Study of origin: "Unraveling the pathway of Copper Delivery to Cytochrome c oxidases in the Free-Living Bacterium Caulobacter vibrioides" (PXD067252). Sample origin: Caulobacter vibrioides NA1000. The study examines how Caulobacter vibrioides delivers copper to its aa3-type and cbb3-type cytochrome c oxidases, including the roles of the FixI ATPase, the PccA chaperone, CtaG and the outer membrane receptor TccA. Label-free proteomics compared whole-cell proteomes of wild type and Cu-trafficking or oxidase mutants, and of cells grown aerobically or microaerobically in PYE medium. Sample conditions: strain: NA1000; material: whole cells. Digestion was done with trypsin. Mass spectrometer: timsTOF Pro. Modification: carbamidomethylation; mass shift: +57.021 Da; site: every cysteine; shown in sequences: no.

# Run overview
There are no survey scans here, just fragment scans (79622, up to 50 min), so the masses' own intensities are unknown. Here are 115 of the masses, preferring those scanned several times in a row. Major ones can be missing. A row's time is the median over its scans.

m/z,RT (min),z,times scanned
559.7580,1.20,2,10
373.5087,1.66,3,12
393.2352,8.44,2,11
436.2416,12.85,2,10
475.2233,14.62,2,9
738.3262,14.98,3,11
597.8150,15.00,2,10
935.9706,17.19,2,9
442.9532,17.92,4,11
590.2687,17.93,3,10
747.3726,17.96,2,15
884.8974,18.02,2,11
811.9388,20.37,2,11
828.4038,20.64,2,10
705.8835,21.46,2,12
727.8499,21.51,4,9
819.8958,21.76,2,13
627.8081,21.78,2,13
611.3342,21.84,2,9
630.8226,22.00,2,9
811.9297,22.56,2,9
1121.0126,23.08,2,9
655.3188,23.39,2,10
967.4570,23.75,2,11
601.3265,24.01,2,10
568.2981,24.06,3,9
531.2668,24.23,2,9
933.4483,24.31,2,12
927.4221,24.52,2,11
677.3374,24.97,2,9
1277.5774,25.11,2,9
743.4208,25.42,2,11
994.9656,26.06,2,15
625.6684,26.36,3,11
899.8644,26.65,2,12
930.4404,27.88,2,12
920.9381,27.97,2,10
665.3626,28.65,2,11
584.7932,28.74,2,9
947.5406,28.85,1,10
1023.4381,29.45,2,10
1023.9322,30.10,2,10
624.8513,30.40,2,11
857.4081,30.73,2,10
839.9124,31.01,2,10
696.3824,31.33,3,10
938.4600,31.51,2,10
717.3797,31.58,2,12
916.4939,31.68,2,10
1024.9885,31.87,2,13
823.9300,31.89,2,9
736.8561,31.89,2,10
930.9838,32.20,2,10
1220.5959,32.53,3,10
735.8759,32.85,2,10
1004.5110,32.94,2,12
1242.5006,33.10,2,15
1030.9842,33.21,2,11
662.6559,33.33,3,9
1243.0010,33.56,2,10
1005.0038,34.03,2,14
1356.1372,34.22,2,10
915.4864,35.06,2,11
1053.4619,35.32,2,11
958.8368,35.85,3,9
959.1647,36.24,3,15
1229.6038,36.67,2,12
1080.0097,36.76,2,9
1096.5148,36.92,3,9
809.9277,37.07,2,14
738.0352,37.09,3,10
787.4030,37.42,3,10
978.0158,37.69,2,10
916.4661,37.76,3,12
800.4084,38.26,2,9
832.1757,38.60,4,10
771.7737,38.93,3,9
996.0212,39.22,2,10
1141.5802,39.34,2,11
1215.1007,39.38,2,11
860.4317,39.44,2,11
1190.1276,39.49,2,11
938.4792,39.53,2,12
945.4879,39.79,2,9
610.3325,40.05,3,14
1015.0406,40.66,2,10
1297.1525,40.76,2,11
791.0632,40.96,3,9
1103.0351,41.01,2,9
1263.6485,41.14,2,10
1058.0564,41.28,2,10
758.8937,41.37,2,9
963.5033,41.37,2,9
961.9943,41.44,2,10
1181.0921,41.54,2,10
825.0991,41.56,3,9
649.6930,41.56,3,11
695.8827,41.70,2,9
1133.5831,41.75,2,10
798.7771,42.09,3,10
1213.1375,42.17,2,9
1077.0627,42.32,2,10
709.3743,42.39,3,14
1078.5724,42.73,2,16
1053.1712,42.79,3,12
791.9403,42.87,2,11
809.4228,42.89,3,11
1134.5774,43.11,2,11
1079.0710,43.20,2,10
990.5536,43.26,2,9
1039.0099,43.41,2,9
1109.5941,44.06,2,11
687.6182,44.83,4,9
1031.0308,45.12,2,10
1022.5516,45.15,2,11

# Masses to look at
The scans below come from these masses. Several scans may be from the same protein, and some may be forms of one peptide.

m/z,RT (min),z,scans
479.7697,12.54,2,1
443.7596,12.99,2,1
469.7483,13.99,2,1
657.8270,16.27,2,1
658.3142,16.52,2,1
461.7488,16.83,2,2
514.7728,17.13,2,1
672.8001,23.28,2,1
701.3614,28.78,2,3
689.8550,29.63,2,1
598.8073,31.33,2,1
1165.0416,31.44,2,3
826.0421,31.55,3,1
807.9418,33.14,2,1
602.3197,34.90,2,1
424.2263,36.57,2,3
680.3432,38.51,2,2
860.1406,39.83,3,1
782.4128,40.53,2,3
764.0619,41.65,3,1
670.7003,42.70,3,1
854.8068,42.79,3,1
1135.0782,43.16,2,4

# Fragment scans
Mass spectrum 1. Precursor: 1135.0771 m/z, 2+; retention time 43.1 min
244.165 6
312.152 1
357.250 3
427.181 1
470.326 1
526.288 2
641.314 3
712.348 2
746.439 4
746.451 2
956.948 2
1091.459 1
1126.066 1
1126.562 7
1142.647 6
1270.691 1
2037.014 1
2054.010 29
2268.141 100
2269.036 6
Top candidate: no peptide assigned
Seems to contain ions of: ITPDVDADGNQPEAVEFLIPK, charge 2, m/z 1134.58; its peaks: y(2) 244.165, y(3) 357.250, b(5) 526.288, b(6) 641.314, b(7) 712.348, y(10) 1142.647, y(19) 2054.010

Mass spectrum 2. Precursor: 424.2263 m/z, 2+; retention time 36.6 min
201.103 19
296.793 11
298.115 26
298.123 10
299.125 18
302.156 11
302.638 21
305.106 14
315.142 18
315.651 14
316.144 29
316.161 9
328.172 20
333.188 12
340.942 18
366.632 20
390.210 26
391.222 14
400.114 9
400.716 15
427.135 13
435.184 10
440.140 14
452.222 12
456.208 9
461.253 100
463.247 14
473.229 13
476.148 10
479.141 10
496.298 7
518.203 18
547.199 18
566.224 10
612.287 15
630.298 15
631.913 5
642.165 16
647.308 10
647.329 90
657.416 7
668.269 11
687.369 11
Top candidate: SLWAGWK (0.95)
Peaks accounted for:
| m/z | ion |
|---|---|
| 333.188 | y(2) +WK |
| 390.210 | y(3) +G |
| 461.253 | y(4) +A |
| 647.329 | y(5) +W |
| 316.161 | y(2)-NH3 |
| 630.298 | y(5)-NH3 |
| 315.651 | y(5)-NH3++ |

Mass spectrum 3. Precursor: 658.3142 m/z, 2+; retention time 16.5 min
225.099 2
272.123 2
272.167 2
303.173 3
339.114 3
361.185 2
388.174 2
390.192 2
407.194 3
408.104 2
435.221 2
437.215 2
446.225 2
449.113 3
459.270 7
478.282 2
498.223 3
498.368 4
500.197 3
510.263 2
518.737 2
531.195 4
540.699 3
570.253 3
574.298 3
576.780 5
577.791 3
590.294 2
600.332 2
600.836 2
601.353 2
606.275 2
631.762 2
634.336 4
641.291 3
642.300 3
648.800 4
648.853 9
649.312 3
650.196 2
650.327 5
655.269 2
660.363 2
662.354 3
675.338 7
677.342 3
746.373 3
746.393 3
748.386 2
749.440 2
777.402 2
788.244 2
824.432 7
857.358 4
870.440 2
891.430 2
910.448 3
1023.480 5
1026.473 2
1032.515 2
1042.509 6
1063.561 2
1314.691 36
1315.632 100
Top candidate: YKDYATN[Deamidated]AAAAR (0.65)
Peaks accounted for:
| m/z | ion |
|---|---|
| 459.270 | y(5) |
| 574.298 | y(6) +N[Deamidated] |
| 675.338 | y(7) +T |
| 746.373 | y(8) +A |
| 576.780 | y(11)++ +KDY |
| 407.194 | b(3) +YKD |
| 570.253 | b(4) +Y |
| 641.291 | b(5) +A |
| 857.358 | b(7) +TN[Deamidated] |
| 891.430 | y(9)-H2O |
| 446.225 | y(9)-H2O++ |
| 649.312 | parent-H2O++ |

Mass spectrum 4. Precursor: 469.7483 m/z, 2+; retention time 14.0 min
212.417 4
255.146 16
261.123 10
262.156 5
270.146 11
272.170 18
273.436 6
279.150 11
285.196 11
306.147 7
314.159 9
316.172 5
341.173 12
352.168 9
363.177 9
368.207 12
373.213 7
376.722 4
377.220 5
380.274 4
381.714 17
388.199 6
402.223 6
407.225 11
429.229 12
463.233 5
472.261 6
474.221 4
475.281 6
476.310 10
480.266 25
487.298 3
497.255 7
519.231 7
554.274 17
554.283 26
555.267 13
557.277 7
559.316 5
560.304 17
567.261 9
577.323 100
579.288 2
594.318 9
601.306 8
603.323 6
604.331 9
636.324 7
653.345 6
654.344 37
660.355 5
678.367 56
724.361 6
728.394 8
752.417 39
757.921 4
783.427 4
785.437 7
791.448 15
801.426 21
Top candidate: M[Oxidation]LTPAHPR (0.99)
Peaks accounted for:
| m/z | ion |
|---|---|
| 272.170 | y(2) +PR |
| 480.266 | y(4) +AH |
| 577.323 | y(5) +P |
| 678.367 | y(6) +T |
| 791.448 | y(7) +L |
| 261.123 | b(2) +M[Oxidation]L |
| 255.146 | y(2)-NH3 |
| 463.233 | y(4)-NH3 |
| 660.355 | y(6)-H2O |
| 603.323 | b(6)-CH4SO |
| 270.146 | internal TPA |
Probable co-eluting peptide: AIVVGHGQR, charge 2, m/z 468.77; its peaks: y(4) 497.255, y(5) 554.274, y(6) 653.345, y(7) 752.417

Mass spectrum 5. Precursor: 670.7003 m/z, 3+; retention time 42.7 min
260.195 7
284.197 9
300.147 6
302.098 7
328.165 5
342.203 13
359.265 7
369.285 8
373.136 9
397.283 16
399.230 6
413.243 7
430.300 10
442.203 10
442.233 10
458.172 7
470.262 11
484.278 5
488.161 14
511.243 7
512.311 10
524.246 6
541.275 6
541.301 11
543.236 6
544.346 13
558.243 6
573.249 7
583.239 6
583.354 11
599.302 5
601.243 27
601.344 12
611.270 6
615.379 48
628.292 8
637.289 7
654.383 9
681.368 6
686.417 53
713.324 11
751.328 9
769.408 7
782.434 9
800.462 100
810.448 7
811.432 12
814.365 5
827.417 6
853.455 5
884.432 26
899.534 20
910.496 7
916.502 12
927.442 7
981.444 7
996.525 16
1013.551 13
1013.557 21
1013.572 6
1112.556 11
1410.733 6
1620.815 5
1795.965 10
Top candidate: VAIIDAADDLNVNAANAVLK (0.99)
Peaks accounted for:
| m/z | ion |
|---|---|
| 260.195 | y(2) +LK |
| 359.265 | y(3) +V |
| 430.300 | y(4) +A |
| 544.346 | y(5) +N |
| 615.379 | y(6) +A |
| 686.417 | y(7) +A |
| 800.462 | y(8) +N |
| 899.534 | y(9) +V |
| 1013.572 | y(10) +N |
| 284.197 | b(3) +VAI |
| 397.283 | b(4) +I |
| 512.311 | b(5) +D |
| 583.354 | b(6) +A |
| 654.383 | b(7) +A |
| 769.408 | b(8) +D |
| 884.432 | b(9) +D |
| 1410.733 | y(14)-NH3 |
| 369.285 | a(4) |
| 302.098 | internal ADD |
| 342.203 | internal IID |
| 373.136 | internal DAAD |

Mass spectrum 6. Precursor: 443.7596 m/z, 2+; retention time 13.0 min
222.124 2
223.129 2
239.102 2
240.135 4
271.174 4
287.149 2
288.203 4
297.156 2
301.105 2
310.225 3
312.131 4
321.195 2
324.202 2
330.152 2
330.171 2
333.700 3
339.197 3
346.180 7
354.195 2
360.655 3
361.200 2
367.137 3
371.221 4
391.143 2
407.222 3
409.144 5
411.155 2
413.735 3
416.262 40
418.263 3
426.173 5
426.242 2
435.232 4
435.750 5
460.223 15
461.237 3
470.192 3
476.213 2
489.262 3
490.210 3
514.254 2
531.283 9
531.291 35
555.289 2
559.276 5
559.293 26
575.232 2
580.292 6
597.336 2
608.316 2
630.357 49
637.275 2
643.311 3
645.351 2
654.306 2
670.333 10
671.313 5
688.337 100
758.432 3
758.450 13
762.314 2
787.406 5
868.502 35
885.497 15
Top candidate: QKVDGAIR (0.99)
Peaks accounted for:
| m/z | ion |
|---|---|
| 288.203 | y(2) +IR |
| 416.262 | y(4) +GA |
| 531.291 | y(5) +D |
| 630.357 | y(6) +V |
| 758.450 | y(7) +K |
| 271.174 | y(2)-NH3 |
| 240.135 | b(2)-NH3 |
Probable co-eluting peptide: TVEVNGNR, charge 2, m/z 444.73; its peaks: y(4) 460.223, y(5) 559.293, y(6) 688.337, y(7) 787.406

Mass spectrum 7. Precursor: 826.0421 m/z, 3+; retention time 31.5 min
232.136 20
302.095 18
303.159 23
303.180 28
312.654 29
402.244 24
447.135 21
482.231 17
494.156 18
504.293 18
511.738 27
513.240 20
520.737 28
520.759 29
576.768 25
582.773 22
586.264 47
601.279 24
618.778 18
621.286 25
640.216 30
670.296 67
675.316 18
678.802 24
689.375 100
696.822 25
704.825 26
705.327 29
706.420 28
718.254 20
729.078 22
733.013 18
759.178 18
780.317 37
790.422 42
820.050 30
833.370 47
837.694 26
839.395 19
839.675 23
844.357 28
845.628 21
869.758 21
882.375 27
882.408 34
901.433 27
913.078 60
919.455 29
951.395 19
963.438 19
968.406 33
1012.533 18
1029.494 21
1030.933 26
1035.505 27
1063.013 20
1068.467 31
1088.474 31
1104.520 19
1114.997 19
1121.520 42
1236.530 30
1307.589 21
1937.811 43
Top candidate: M[Oxidation]NAHVTPDSVTADSDETWTVAGR (0.99)
Peaks accounted for:
| m/z | ion |
|---|---|
| 303.180 | y(3) +AGR |
| 402.244 | y(4) +V |
| 689.375 | y(6) +WT |
| 790.422 | y(7) +T |
| 919.455 | y(8) +E |
| 1121.520 | y(10) +SD |
| 1236.530 | y(11) +D |
| 618.778 | y(11)++ |
| 1307.589 | y(12) +A |
| 704.825 | y(13)++ +T |
| 670.296 | b(6) |
| 882.375 | b(8) +PD |
| 1068.467 | b(10) +SV |
| 951.395 | b(9)-H2O |
| 820.050 | parent-H2O+++ |
| 447.135 | internal DSDE |
| 705.327 | y(13)++ M+1 |

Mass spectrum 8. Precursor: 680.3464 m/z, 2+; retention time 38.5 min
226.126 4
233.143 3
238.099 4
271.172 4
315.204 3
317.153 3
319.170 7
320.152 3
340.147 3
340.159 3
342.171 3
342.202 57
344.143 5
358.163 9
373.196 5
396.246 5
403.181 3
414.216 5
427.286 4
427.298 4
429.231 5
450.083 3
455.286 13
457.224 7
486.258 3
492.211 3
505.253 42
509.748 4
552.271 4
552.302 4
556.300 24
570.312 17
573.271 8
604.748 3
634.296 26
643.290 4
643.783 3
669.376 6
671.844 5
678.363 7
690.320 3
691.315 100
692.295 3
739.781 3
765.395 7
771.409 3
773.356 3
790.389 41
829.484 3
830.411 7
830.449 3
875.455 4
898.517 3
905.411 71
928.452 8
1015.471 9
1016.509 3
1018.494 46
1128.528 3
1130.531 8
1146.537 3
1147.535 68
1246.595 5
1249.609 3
Top candidate: LVEIDVGEWSGR (0.99)
Peaks accounted for:
| m/z | ion |
|---|---|
| 319.170 | y(3) +SGR |
| 505.253 | y(4) +W |
| 634.296 | y(5) +E |
| 691.315 | y(6) +G |
| 790.389 | y(7) +V |
| 905.411 | y(8) +D |
| 1018.494 | y(9) +I |
| 509.748 | y(9)++ |
| 1147.535 | y(10) +E |
| 1246.595 | y(11) +V |
| 342.202 | b(3) +LVE |
| 455.286 | b(4) +I |
| 570.312 | b(5) +D |
| 669.376 | b(6) +V |
| 773.356 | y(7)-NH3 |
| 552.302 | b(5)-H2O |
| 671.844 | parent-NH3++ |
| 340.147 | internal EID-H2O |
| 358.163 | internal EID |

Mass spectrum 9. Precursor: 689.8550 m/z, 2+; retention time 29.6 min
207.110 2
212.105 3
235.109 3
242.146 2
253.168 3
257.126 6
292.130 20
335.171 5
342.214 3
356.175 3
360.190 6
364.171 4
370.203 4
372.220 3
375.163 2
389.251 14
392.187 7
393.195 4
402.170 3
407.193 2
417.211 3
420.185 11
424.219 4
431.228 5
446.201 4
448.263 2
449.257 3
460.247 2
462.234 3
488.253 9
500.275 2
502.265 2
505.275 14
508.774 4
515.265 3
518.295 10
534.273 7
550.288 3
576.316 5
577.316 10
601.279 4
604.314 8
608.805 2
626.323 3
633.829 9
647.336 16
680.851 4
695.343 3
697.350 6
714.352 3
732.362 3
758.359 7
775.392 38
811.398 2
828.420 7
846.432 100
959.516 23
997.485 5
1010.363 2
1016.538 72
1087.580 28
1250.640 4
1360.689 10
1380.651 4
Top candidate: GAYAGLAQEETLR (0.99)
Peaks accounted for:
| m/z | ion |
|---|---|
| 389.251 | y(3) +TLR |
| 518.295 | y(4) +E |
| 647.336 | y(5) +E |
| 775.392 | y(6) +Q |
| 846.432 | y(7) +A |
| 959.516 | y(8) +L |
| 1016.538 | y(9) +G |
| 508.774 | y(9)++ |
| 1087.580 | y(10) +A |
| 1250.640 | y(11) +Y |
| 292.130 | b(3) +GAY |
| 420.185 | b(5) +AG |
| 604.314 | b(7) +LA |
| 732.362 | b(8) +Q |
| 372.220 | y(3)-NH3 |
| 828.420 | y(7)-H2O |
| 515.265 | b(6)-H2O |
| 714.352 | b(8)-H2O |
| 576.316 | a(7) |
| 680.851 | parent-H2O++ |
| 235.109 | internal AY |

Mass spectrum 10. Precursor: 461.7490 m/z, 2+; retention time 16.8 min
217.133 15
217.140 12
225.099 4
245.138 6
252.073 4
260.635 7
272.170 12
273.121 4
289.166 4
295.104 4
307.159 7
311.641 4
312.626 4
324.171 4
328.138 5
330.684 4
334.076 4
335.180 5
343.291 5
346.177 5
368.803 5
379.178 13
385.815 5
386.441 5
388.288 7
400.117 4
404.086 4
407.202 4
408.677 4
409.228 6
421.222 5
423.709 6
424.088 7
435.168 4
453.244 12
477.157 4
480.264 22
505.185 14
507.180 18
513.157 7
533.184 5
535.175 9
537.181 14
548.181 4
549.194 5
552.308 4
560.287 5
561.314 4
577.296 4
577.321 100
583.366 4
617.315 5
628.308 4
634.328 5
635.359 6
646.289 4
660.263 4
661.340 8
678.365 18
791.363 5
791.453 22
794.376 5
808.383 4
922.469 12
Compared with scan 4, the neutral mass is about 16.00 Da lighter. Recurring here: scan 4's y(2), y(4), y(5), y(6) and y(7).
Top candidate: MLTPAHPR (0.99)
Peaks accounted for:
| m/z | ion |
|---|---|
| 272.170 | y(2) +PR |
| 409.228 | y(3) +H |
| 480.264 | y(4) +A |
| 577.321 | y(5) +P |
| 289.166 | y(5)++ |
| 678.365 | y(6) +T |
| 791.453 | y(7) +L |
| 346.177 | b(3) +MLT |
| 560.287 | y(5)-NH3 |
| 661.340 | y(6)-NH3 |
| 330.684 | y(6)-H2O++ |
| 217.140 | a(2) |
| 407.202 | internal TPAH |

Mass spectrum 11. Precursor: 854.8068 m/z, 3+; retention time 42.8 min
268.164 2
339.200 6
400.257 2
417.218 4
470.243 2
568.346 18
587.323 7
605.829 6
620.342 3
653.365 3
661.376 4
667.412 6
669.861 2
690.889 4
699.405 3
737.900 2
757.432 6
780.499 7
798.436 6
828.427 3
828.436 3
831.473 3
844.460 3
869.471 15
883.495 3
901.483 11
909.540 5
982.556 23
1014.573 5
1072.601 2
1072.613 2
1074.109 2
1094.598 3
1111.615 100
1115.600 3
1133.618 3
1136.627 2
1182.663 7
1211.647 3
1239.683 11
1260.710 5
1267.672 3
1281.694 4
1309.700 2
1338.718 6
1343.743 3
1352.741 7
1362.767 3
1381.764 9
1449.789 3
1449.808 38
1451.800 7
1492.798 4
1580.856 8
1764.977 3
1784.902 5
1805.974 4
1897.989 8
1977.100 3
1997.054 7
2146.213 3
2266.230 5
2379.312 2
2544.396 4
Top candidate: KLEEAGAVAIMPLGAPIGSGLGIQNR (0.99)
Peaks accounted for:
| m/z | ion |
|---|---|
| 417.218 | y(3) +QNR |
| 587.323 | y(5) +GI |
| 757.432 | y(7) +GL |
| 844.460 | y(8) +S |
| 901.483 | y(9) +G |
| 1014.573 | y(10) +I |
| 1111.615 | y(11) +P |
| 1182.663 | y(12) +A |
| 1239.683 | y(13) +G |
| 620.342 | y(13)++ |
| 1352.741 | y(14) +L |
| 1449.808 | y(15) +P |
| 1580.856 | y(16) +M |
| 1764.977 | y(18) +AI |
| 798.436 | b(8) |
| 869.471 | b(9) +A |
| 982.556 | b(10) +I |
| 605.829 | b(12)++ +MP |
| 690.889 | b(14)++ +LG |
| 1451.800 | b(15) +A |
| 831.473 | b(17)++ +PI |
| 1805.974 | b(19) +GS |
| 2146.213 | b(23) |
| 1094.598 | y(11)-NH3 |
| 653.365 | b(13)-H2O++ |
| 1362.767 | b(14)-H2O |
| 268.164 | internal PLG |
| 339.200 | internal PLGA |
Probable co-eluting peptide: GQIDQIRPGPVVTMYELVPAPGVK, charge 3, m/z 855.47; its peaks: y(4) 400.257, y(6) 568.346, y(7) 667.412, y(8) 780.499, y(9) 909.540, y(10) 1072.601, b(12) 1260.710, b(14) 1492.798, b(16) 1784.902, b(17) 1897.989, b(18) 1997.054, y(21) 2266.230, y(22) 2379.312

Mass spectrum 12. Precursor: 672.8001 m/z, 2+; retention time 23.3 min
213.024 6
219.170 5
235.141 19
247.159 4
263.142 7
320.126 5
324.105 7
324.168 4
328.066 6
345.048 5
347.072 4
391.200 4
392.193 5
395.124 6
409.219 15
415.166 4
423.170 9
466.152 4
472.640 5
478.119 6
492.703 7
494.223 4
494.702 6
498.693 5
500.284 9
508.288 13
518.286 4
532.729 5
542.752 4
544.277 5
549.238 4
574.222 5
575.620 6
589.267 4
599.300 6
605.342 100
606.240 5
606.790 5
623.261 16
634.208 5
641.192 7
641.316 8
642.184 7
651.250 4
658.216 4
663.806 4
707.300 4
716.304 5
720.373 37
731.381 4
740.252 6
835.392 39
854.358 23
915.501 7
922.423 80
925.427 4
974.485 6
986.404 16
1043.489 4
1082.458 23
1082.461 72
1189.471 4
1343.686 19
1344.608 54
Top candidate: VYCSDDPVYAR (0.99)
Peaks accounted for:
| m/z | ion |
|---|---|
| 409.219 | y(3) +YAR |
| 508.288 | y(4) +V |
| 605.342 | y(5) +P |
| 720.373 | y(6) +D |
| 835.392 | y(7) +D |
| 922.423 | y(8) +S |
| 1082.458 | y(9) +C |
| 623.261 | y(10)++ +Y |
| 263.142 | b(2) +VY |
| 423.170 | b(3) +C |
| 740.252 | b(6) +SDD |
| 392.193 | y(3)-NH3 |
| 532.729 | y(9)-H2O++ |
| 235.141 | a(2) |

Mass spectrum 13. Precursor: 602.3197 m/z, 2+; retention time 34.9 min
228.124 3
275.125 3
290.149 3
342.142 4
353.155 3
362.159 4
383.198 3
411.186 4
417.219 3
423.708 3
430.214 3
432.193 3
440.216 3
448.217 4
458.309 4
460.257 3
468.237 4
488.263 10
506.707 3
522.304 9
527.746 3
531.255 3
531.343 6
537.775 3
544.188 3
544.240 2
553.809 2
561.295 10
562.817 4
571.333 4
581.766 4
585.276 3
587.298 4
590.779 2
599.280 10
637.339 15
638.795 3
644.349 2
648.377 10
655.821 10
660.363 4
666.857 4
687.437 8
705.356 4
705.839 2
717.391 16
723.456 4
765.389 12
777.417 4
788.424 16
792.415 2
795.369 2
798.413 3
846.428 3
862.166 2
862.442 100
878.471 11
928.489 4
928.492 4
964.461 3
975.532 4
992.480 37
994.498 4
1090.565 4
Top candidate: LDIPQDAIYR (0.99)
Peaks accounted for:
| m/z | ion |
|---|---|
| 522.304 | y(4) |
| 637.339 | y(5) +D |
| 765.389 | y(6) +Q |
| 383.198 | y(6)++ |
| 862.442 | y(7) +P |
| 975.532 | y(8) +I |
| 488.263 | y(8)++ |
| 1090.565 | y(9) +D |

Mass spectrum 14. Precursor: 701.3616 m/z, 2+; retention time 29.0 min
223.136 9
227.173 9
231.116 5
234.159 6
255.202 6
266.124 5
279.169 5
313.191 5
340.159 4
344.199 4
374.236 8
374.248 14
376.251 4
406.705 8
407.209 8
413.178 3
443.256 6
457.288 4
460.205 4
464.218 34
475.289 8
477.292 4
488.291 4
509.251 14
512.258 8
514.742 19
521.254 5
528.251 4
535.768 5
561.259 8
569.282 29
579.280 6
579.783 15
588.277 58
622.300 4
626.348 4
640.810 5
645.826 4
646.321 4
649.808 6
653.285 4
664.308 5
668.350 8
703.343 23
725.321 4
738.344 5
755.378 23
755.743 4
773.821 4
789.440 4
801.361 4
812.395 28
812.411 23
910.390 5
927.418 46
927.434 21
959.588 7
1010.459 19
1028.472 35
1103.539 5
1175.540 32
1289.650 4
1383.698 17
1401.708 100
Top candidate: no confident match

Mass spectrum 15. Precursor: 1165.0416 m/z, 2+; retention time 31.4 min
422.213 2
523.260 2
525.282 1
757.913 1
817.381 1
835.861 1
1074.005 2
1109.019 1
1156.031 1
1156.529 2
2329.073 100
Top candidate: NAHVTPDSVTADSDETWTVAGR (0.60)
Peaks accounted for:
| m/z | ion |
|---|---|
| 422.213 | b(4) |
| 523.260 | b(5) +T |
| 1156.031 | parent-H2O++ |
| 1156.529 | parent-NH3++ |
| 2329.073 | parent |

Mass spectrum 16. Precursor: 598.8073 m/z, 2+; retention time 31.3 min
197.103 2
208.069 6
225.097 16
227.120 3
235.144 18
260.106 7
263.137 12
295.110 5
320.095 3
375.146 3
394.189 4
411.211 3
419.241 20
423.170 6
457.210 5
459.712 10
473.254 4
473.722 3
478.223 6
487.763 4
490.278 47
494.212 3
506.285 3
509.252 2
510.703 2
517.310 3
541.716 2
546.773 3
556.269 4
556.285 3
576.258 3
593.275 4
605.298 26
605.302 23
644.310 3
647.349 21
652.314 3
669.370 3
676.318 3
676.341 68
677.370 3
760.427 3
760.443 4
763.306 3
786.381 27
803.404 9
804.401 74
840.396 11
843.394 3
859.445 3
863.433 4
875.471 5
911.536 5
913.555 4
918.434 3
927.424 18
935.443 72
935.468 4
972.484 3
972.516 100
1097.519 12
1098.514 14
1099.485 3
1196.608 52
Top candidate: SHPDLMVLER (0.90)
Peaks accounted for:
| m/z | ion |
|---|---|
| 647.349 | y(5) |
| 760.443 | y(6) +L |
| 875.471 | y(7) +D |
| 972.516 | y(8) +P |
| 225.097 | b(2) +SH |
| 546.773 | y(9)-NH3++ |
| 197.103 | a(2) |
| 1196.608 | parent |
Probable co-eluting peptide: VYMQADAPFR, charge 2, m/z 599.29; its peaks: b(2) 263.137, y(3) 419.241, y(4) 490.278, b(5) 593.275, y(5) 605.302, y(6) 676.341, y(7) 804.401, y(8) 935.443

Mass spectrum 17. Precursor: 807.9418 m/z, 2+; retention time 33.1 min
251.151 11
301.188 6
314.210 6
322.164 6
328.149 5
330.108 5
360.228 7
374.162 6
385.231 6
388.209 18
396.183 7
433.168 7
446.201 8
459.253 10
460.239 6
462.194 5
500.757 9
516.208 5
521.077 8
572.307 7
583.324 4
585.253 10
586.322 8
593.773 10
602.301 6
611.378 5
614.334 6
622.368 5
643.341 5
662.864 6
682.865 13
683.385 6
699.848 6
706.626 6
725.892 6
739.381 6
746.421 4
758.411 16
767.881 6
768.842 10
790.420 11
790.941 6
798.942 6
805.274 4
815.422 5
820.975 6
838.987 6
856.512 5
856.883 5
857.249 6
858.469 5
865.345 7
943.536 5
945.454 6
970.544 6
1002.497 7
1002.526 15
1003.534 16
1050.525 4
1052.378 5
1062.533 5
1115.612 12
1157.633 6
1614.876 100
Top candidate: LHHAWLLTGPEGVGK (0.99)
Peaks accounted for:
| m/z | ion |
|---|---|
| 360.228 | y(4) |
| 586.322 | y(6) +PE |
| 643.341 | y(7) +G |
| 970.544 | y(10) +LLT |
| 614.334 | y(12)++ +AW |
| 682.865 | y(13)++ +H |
| 251.151 | b(2) +LH |
| 388.209 | b(3) +H |
| 459.253 | b(4) +A |
| 758.411 | b(6) +WL |
| 725.892 | b(14)-H2O++ |
| 798.942 | parent-H2O++ |
| 1614.876 | parent |

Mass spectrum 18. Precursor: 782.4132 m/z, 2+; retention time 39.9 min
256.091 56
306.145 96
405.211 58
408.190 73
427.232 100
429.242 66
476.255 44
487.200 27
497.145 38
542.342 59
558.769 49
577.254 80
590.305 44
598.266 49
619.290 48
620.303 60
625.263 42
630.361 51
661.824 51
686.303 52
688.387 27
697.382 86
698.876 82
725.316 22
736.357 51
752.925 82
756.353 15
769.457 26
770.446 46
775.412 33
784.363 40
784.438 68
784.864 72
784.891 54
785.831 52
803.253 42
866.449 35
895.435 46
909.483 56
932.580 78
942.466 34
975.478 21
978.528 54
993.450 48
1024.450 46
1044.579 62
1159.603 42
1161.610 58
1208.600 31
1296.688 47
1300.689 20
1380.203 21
Top candidate: SAFVDGFAVQIANPK (0.90)
Peaks accounted for:
| m/z | ion |
|---|---|
| 429.242 | y(4) |
| 769.457 | y(7) +VQI |
| 1044.579 | y(10) +GFA |
| 1159.603 | y(11) +D |
| 306.145 | b(3) +SAF |
| 405.211 | b(4) +V |
| 577.254 | b(6) +DG |

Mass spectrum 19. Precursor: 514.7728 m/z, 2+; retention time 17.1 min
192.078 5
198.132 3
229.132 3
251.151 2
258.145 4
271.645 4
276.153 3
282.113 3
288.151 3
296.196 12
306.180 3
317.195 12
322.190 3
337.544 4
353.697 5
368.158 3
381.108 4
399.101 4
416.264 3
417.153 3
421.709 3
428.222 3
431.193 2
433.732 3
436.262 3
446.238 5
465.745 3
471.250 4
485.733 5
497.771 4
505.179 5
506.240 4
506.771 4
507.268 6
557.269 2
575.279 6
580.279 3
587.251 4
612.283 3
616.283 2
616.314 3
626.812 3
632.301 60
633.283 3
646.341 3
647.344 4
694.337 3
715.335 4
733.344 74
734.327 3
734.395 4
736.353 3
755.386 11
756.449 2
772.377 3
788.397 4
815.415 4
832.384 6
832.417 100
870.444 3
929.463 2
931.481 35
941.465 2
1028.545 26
Top candidate: no confident match

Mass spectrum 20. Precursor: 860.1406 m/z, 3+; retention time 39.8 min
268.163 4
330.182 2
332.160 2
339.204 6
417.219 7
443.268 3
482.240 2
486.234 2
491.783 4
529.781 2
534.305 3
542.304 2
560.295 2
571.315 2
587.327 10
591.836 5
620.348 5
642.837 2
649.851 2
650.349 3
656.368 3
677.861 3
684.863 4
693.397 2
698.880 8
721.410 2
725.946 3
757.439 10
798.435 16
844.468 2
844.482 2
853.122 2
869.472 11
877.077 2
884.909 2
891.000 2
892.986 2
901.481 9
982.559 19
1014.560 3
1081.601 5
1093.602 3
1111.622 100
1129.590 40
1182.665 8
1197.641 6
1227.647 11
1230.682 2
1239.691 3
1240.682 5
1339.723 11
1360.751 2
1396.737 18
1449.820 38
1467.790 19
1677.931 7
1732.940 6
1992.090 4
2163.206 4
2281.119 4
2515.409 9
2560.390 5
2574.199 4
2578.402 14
Relative to scan 11, the neutral mass is about 16.00 Da heavier. Recurring here: scan 11's y(8), y(9), y(10), y(11), y(12), y(13), y(13)++ and y(15). Shifted by that mass, divided by the ion's charge: that scan's b(14)++ to 698.880, b(15) to 1467.790.
Top candidate: KLEEAGAVAIM[Oxidation]PLGAPIGSGLGIQNR (0.99)
Peaks accounted for:
| m/z | ion |
|---|---|
| 417.219 | y(3) +QNR |
| 587.327 | y(5) +GI |
| 757.439 | y(7) +GL |
| 844.468 | y(8) +S |
| 901.481 | y(9) +G |
| 1014.560 | y(10) +I |
| 1111.622 | y(11) +P |
| 1182.665 | y(12) +A |
| 591.836 | y(12)++ |
| 1239.691 | y(13) +G |
| 620.348 | y(13)++ |
| 1449.820 | y(15) +PL |
| 891.000 | y(18)++ +AIM[Oxidation] |
| 571.315 | b(5) |
| 798.435 | b(8) +GAV |
| 869.472 | b(9) +A |
| 982.559 | b(10) +I |
| 491.783 | b(10)++ |
| 1129.590 | b(11) +M[Oxidation] |
| 1339.723 | b(13) +PL |
| 1396.737 | b(14) +G |
| 698.880 | b(14)++ |
| 1467.790 | b(15) +A |
| 1677.931 | b(17) +PI |
| 1992.090 | b(21) |
| 1081.601 | b(23)++ +GI |
| 1093.602 | y(11)-H2O |
| 2578.402 | parent |
| 339.204 | internal PLGA |

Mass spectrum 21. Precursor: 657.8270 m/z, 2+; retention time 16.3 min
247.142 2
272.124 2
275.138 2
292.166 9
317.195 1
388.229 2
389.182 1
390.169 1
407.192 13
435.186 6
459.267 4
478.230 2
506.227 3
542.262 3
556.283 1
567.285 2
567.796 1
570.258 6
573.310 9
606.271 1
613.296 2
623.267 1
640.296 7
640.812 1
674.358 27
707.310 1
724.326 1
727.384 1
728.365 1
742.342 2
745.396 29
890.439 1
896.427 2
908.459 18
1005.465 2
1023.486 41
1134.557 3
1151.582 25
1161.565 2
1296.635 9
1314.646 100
Top candidate: YKDYATNAAAAR (0.99)
Peaks accounted for:
| m/z | ion |
|---|---|
| 317.195 | y(3) +AAR |
| 388.229 | y(4) +A |
| 459.267 | y(5) +A |
| 573.310 | y(6) +N |
| 674.358 | y(7) +T |
| 745.396 | y(8) +A |
| 908.459 | y(9) +Y |
| 1023.486 | y(10) +D |
| 1151.582 | y(11) +K |
| 292.166 | b(2) +YK |
| 407.192 | b(3) +D |
| 570.258 | b(4) +Y |
| 742.342 | b(6) +AT |
| 556.283 | y(6)-NH3 |
| 727.384 | y(8)-H2O |
| 728.365 | y(8)-NH3 |
| 1134.557 | y(11)-NH3 |
| 567.285 | y(11)-H2O++ |
| 275.138 | b(2)-NH3 |
| 389.182 | b(3)-H2O |
| 390.169 | b(3)-NH3 |
| 724.326 | b(6)-H2O |
| 542.262 | a(4) |
| 1314.646 | parent |
| 478.230 | internal KDYA |

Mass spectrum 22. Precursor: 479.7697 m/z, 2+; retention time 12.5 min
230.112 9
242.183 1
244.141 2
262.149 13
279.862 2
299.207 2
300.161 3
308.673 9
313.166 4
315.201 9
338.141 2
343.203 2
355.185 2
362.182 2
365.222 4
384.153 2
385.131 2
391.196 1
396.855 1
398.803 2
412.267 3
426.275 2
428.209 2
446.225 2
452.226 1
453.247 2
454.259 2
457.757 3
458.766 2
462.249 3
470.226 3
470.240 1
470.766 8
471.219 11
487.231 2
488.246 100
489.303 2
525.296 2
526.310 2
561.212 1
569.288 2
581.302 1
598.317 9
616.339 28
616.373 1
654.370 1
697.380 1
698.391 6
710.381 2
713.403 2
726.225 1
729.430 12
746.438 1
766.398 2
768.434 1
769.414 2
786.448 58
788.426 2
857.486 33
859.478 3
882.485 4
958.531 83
Top candidate: TAGLKPESR (0.99)
Peaks accounted for:
| m/z | ion |
|---|---|
| 262.149 | y(2) +SR |
| 391.196 | y(3) +E |
| 488.246 | y(4) +P |
| 616.339 | y(5) +K |
| 308.673 | y(5)++ |
| 729.430 | y(6) +L |
| 365.222 | y(6)++ |
| 786.448 | y(7) +G |
| 857.486 | y(8) +A |
| 230.112 | b(3) +TAG |
| 343.203 | b(4) +L |
| 697.380 | b(7) +KPE |
| 244.141 | y(2)-H2O |
| 470.240 | y(4)-H2O |
| 471.219 | y(4)-NH3 |
| 300.161 | y(5)-NH3++ |
| 768.434 | y(7)-H2O |
| 769.414 | y(7)-NH3 |
| 454.259 | b(5)-NH3 |
| 766.398 | b(8)-H2O |
| 315.201 | a(4) |
| 470.766 | parent-H2O++ |
| 958.531 | parent |
| 299.207 | internal GLK |

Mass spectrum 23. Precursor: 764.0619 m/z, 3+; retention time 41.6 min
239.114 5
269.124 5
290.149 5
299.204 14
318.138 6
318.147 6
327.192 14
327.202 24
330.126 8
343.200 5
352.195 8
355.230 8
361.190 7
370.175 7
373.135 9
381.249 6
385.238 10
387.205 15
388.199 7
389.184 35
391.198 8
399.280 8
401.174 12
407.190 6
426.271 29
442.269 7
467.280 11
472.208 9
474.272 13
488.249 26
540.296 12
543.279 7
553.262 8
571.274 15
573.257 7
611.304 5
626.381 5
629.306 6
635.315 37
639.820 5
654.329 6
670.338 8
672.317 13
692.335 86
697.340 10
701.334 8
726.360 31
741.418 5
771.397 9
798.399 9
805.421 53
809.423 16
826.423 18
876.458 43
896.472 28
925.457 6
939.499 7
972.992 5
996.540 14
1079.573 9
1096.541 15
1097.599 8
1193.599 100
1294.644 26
Top candidate: AVGVVVDDAAVTPGYAIGFTPDR (0.99)
Peaks accounted for:
| m/z | ion |
|---|---|
| 290.149 | y(2) +DR |
| 387.205 | y(3) +P |
| 488.249 | y(4) +T |
| 635.315 | y(5) +F |
| 692.335 | y(6) +G |
| 805.421 | y(7) +I |
| 876.458 | y(8) +A |
| 1096.541 | y(10) +GY |
| 1193.599 | y(11) +P |
| 1294.644 | y(12) +T |
| 327.202 | b(4) |
| 426.271 | b(5) +V |
| 826.423 | b(9) |
| 996.540 | b(11) +AV |
| 1097.599 | b(12) +T |
| 370.175 | y(3)-NH3 |
| 1079.573 | b(12)-H2O |
| 318.147 | internal PGY |
| 343.200 | internal AAVT |
| 373.135 | internal DDAA |
| 389.184 | internal PGYA |

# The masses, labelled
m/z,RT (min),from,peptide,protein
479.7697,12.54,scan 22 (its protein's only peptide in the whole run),TAGLKPESR,"RNA 2',3'-cyclic phosphodiesterase (A0A0H3CE05) (rests on one peptide)"
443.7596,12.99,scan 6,QKVDGAIR,Conserved membrane spanning protein (A0A0H3C885)
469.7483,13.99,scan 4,M[Oxidation]LTPAHPR,"DNA polymerase III, delta' subunit (A0A0H3C919)"
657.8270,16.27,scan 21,YKDYATNAAAAR,thiG
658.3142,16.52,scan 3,YKDYATN[Deamidated]AAAAR (uncertain),"thiG, if the peptide is right"
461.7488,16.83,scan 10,MLTPAHPR,"DNA polymerase III, delta' subunit (A0A0H3C919)"
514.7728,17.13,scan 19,unknown,-
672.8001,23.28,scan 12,VYCSDDPVYAR,thiG
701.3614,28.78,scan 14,unknown,-
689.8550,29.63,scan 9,GAYAGLAQEETLR,Phosphoglycerate mutase family protein (A0A0H3C7A6)
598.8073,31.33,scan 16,SHPDLMVLER,"DNA polymerase III, delta' subunit (A0A0H3C919)"
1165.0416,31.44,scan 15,NAHVTPDSVTADSDETWTVAGR (uncertain),"thiG, if the peptide is right"
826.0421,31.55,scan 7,M[Oxidation]NAHVTPDSVTADSDETWTVAGR,thiG
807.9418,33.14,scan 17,LHHAWLLTGPEGVGK,"DNA polymerase III, delta' subunit (A0A0H3C919)"
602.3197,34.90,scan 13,LDIPQDAIYR,Phosphoglycerate mutase family protein (A0A0H3C7A6)
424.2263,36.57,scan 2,SLWAGWK,Amino acid efflux permease (A0A0H3C614)
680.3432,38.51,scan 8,LVEIDVGEWSGR,Phosphoglycerate mutase family protein (A0A0H3C7A6)
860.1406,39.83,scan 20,KLEEAGAVAIM[Oxidation]PLGAPIGSGLGIQNR,thiG
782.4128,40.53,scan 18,SAFVDGFAVQIANPK,Amino acid efflux permease (A0A0H3C614)
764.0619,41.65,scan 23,AVGVVVDDAAVTPGYAIGFTPDR,Conserved membrane spanning protein (A0A0H3C885)
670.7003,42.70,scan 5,VAIIDAADDLNVNAANAVLK,"DNA polymerase III, delta' subunit (A0A0H3C919)"
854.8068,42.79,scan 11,KLEEAGAVAIMPLGAPIGSGLGIQNR,thiG
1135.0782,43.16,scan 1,unknown,-

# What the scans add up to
- Scans 2 and 18: 2 peptides of Amino acid efflux permease (CCNA_00125, A0A0H3C614). These scans cover residues 107-113 and 128-142 of its 222 residues.
- Scans 4, 5, 10, 16 and 17: 4 peptides of DNA polymerase III, delta' subunit (CCNA_01899, A0A0H3C919). These scans cover residues 2-9, 33-47, 86-95 and 129-148 of its 336 residues.
- Scans 6 and 23: 2 peptides of Conserved membrane spanning protein (CCNA_01502, A0A0H3C885). These scans cover residues 37-59 and 139-146 of its 314 residues.
- Scans 7, 11, 12, 20 and 21: 4 peptides of Thiazole synthase (thiG, B8GWN0). These scans cover residues 1-23, 36-47 and 145-181 of its 269 residues. Scans 3 and 15 may belong here too.
- Scans 8, 9 and 13: 3 peptides of Phosphoglycerate mutase family protein (CCNA_01413, A0A0H3C7A6). These scans cover residues 84-95 and 159-181 of its 199 residues.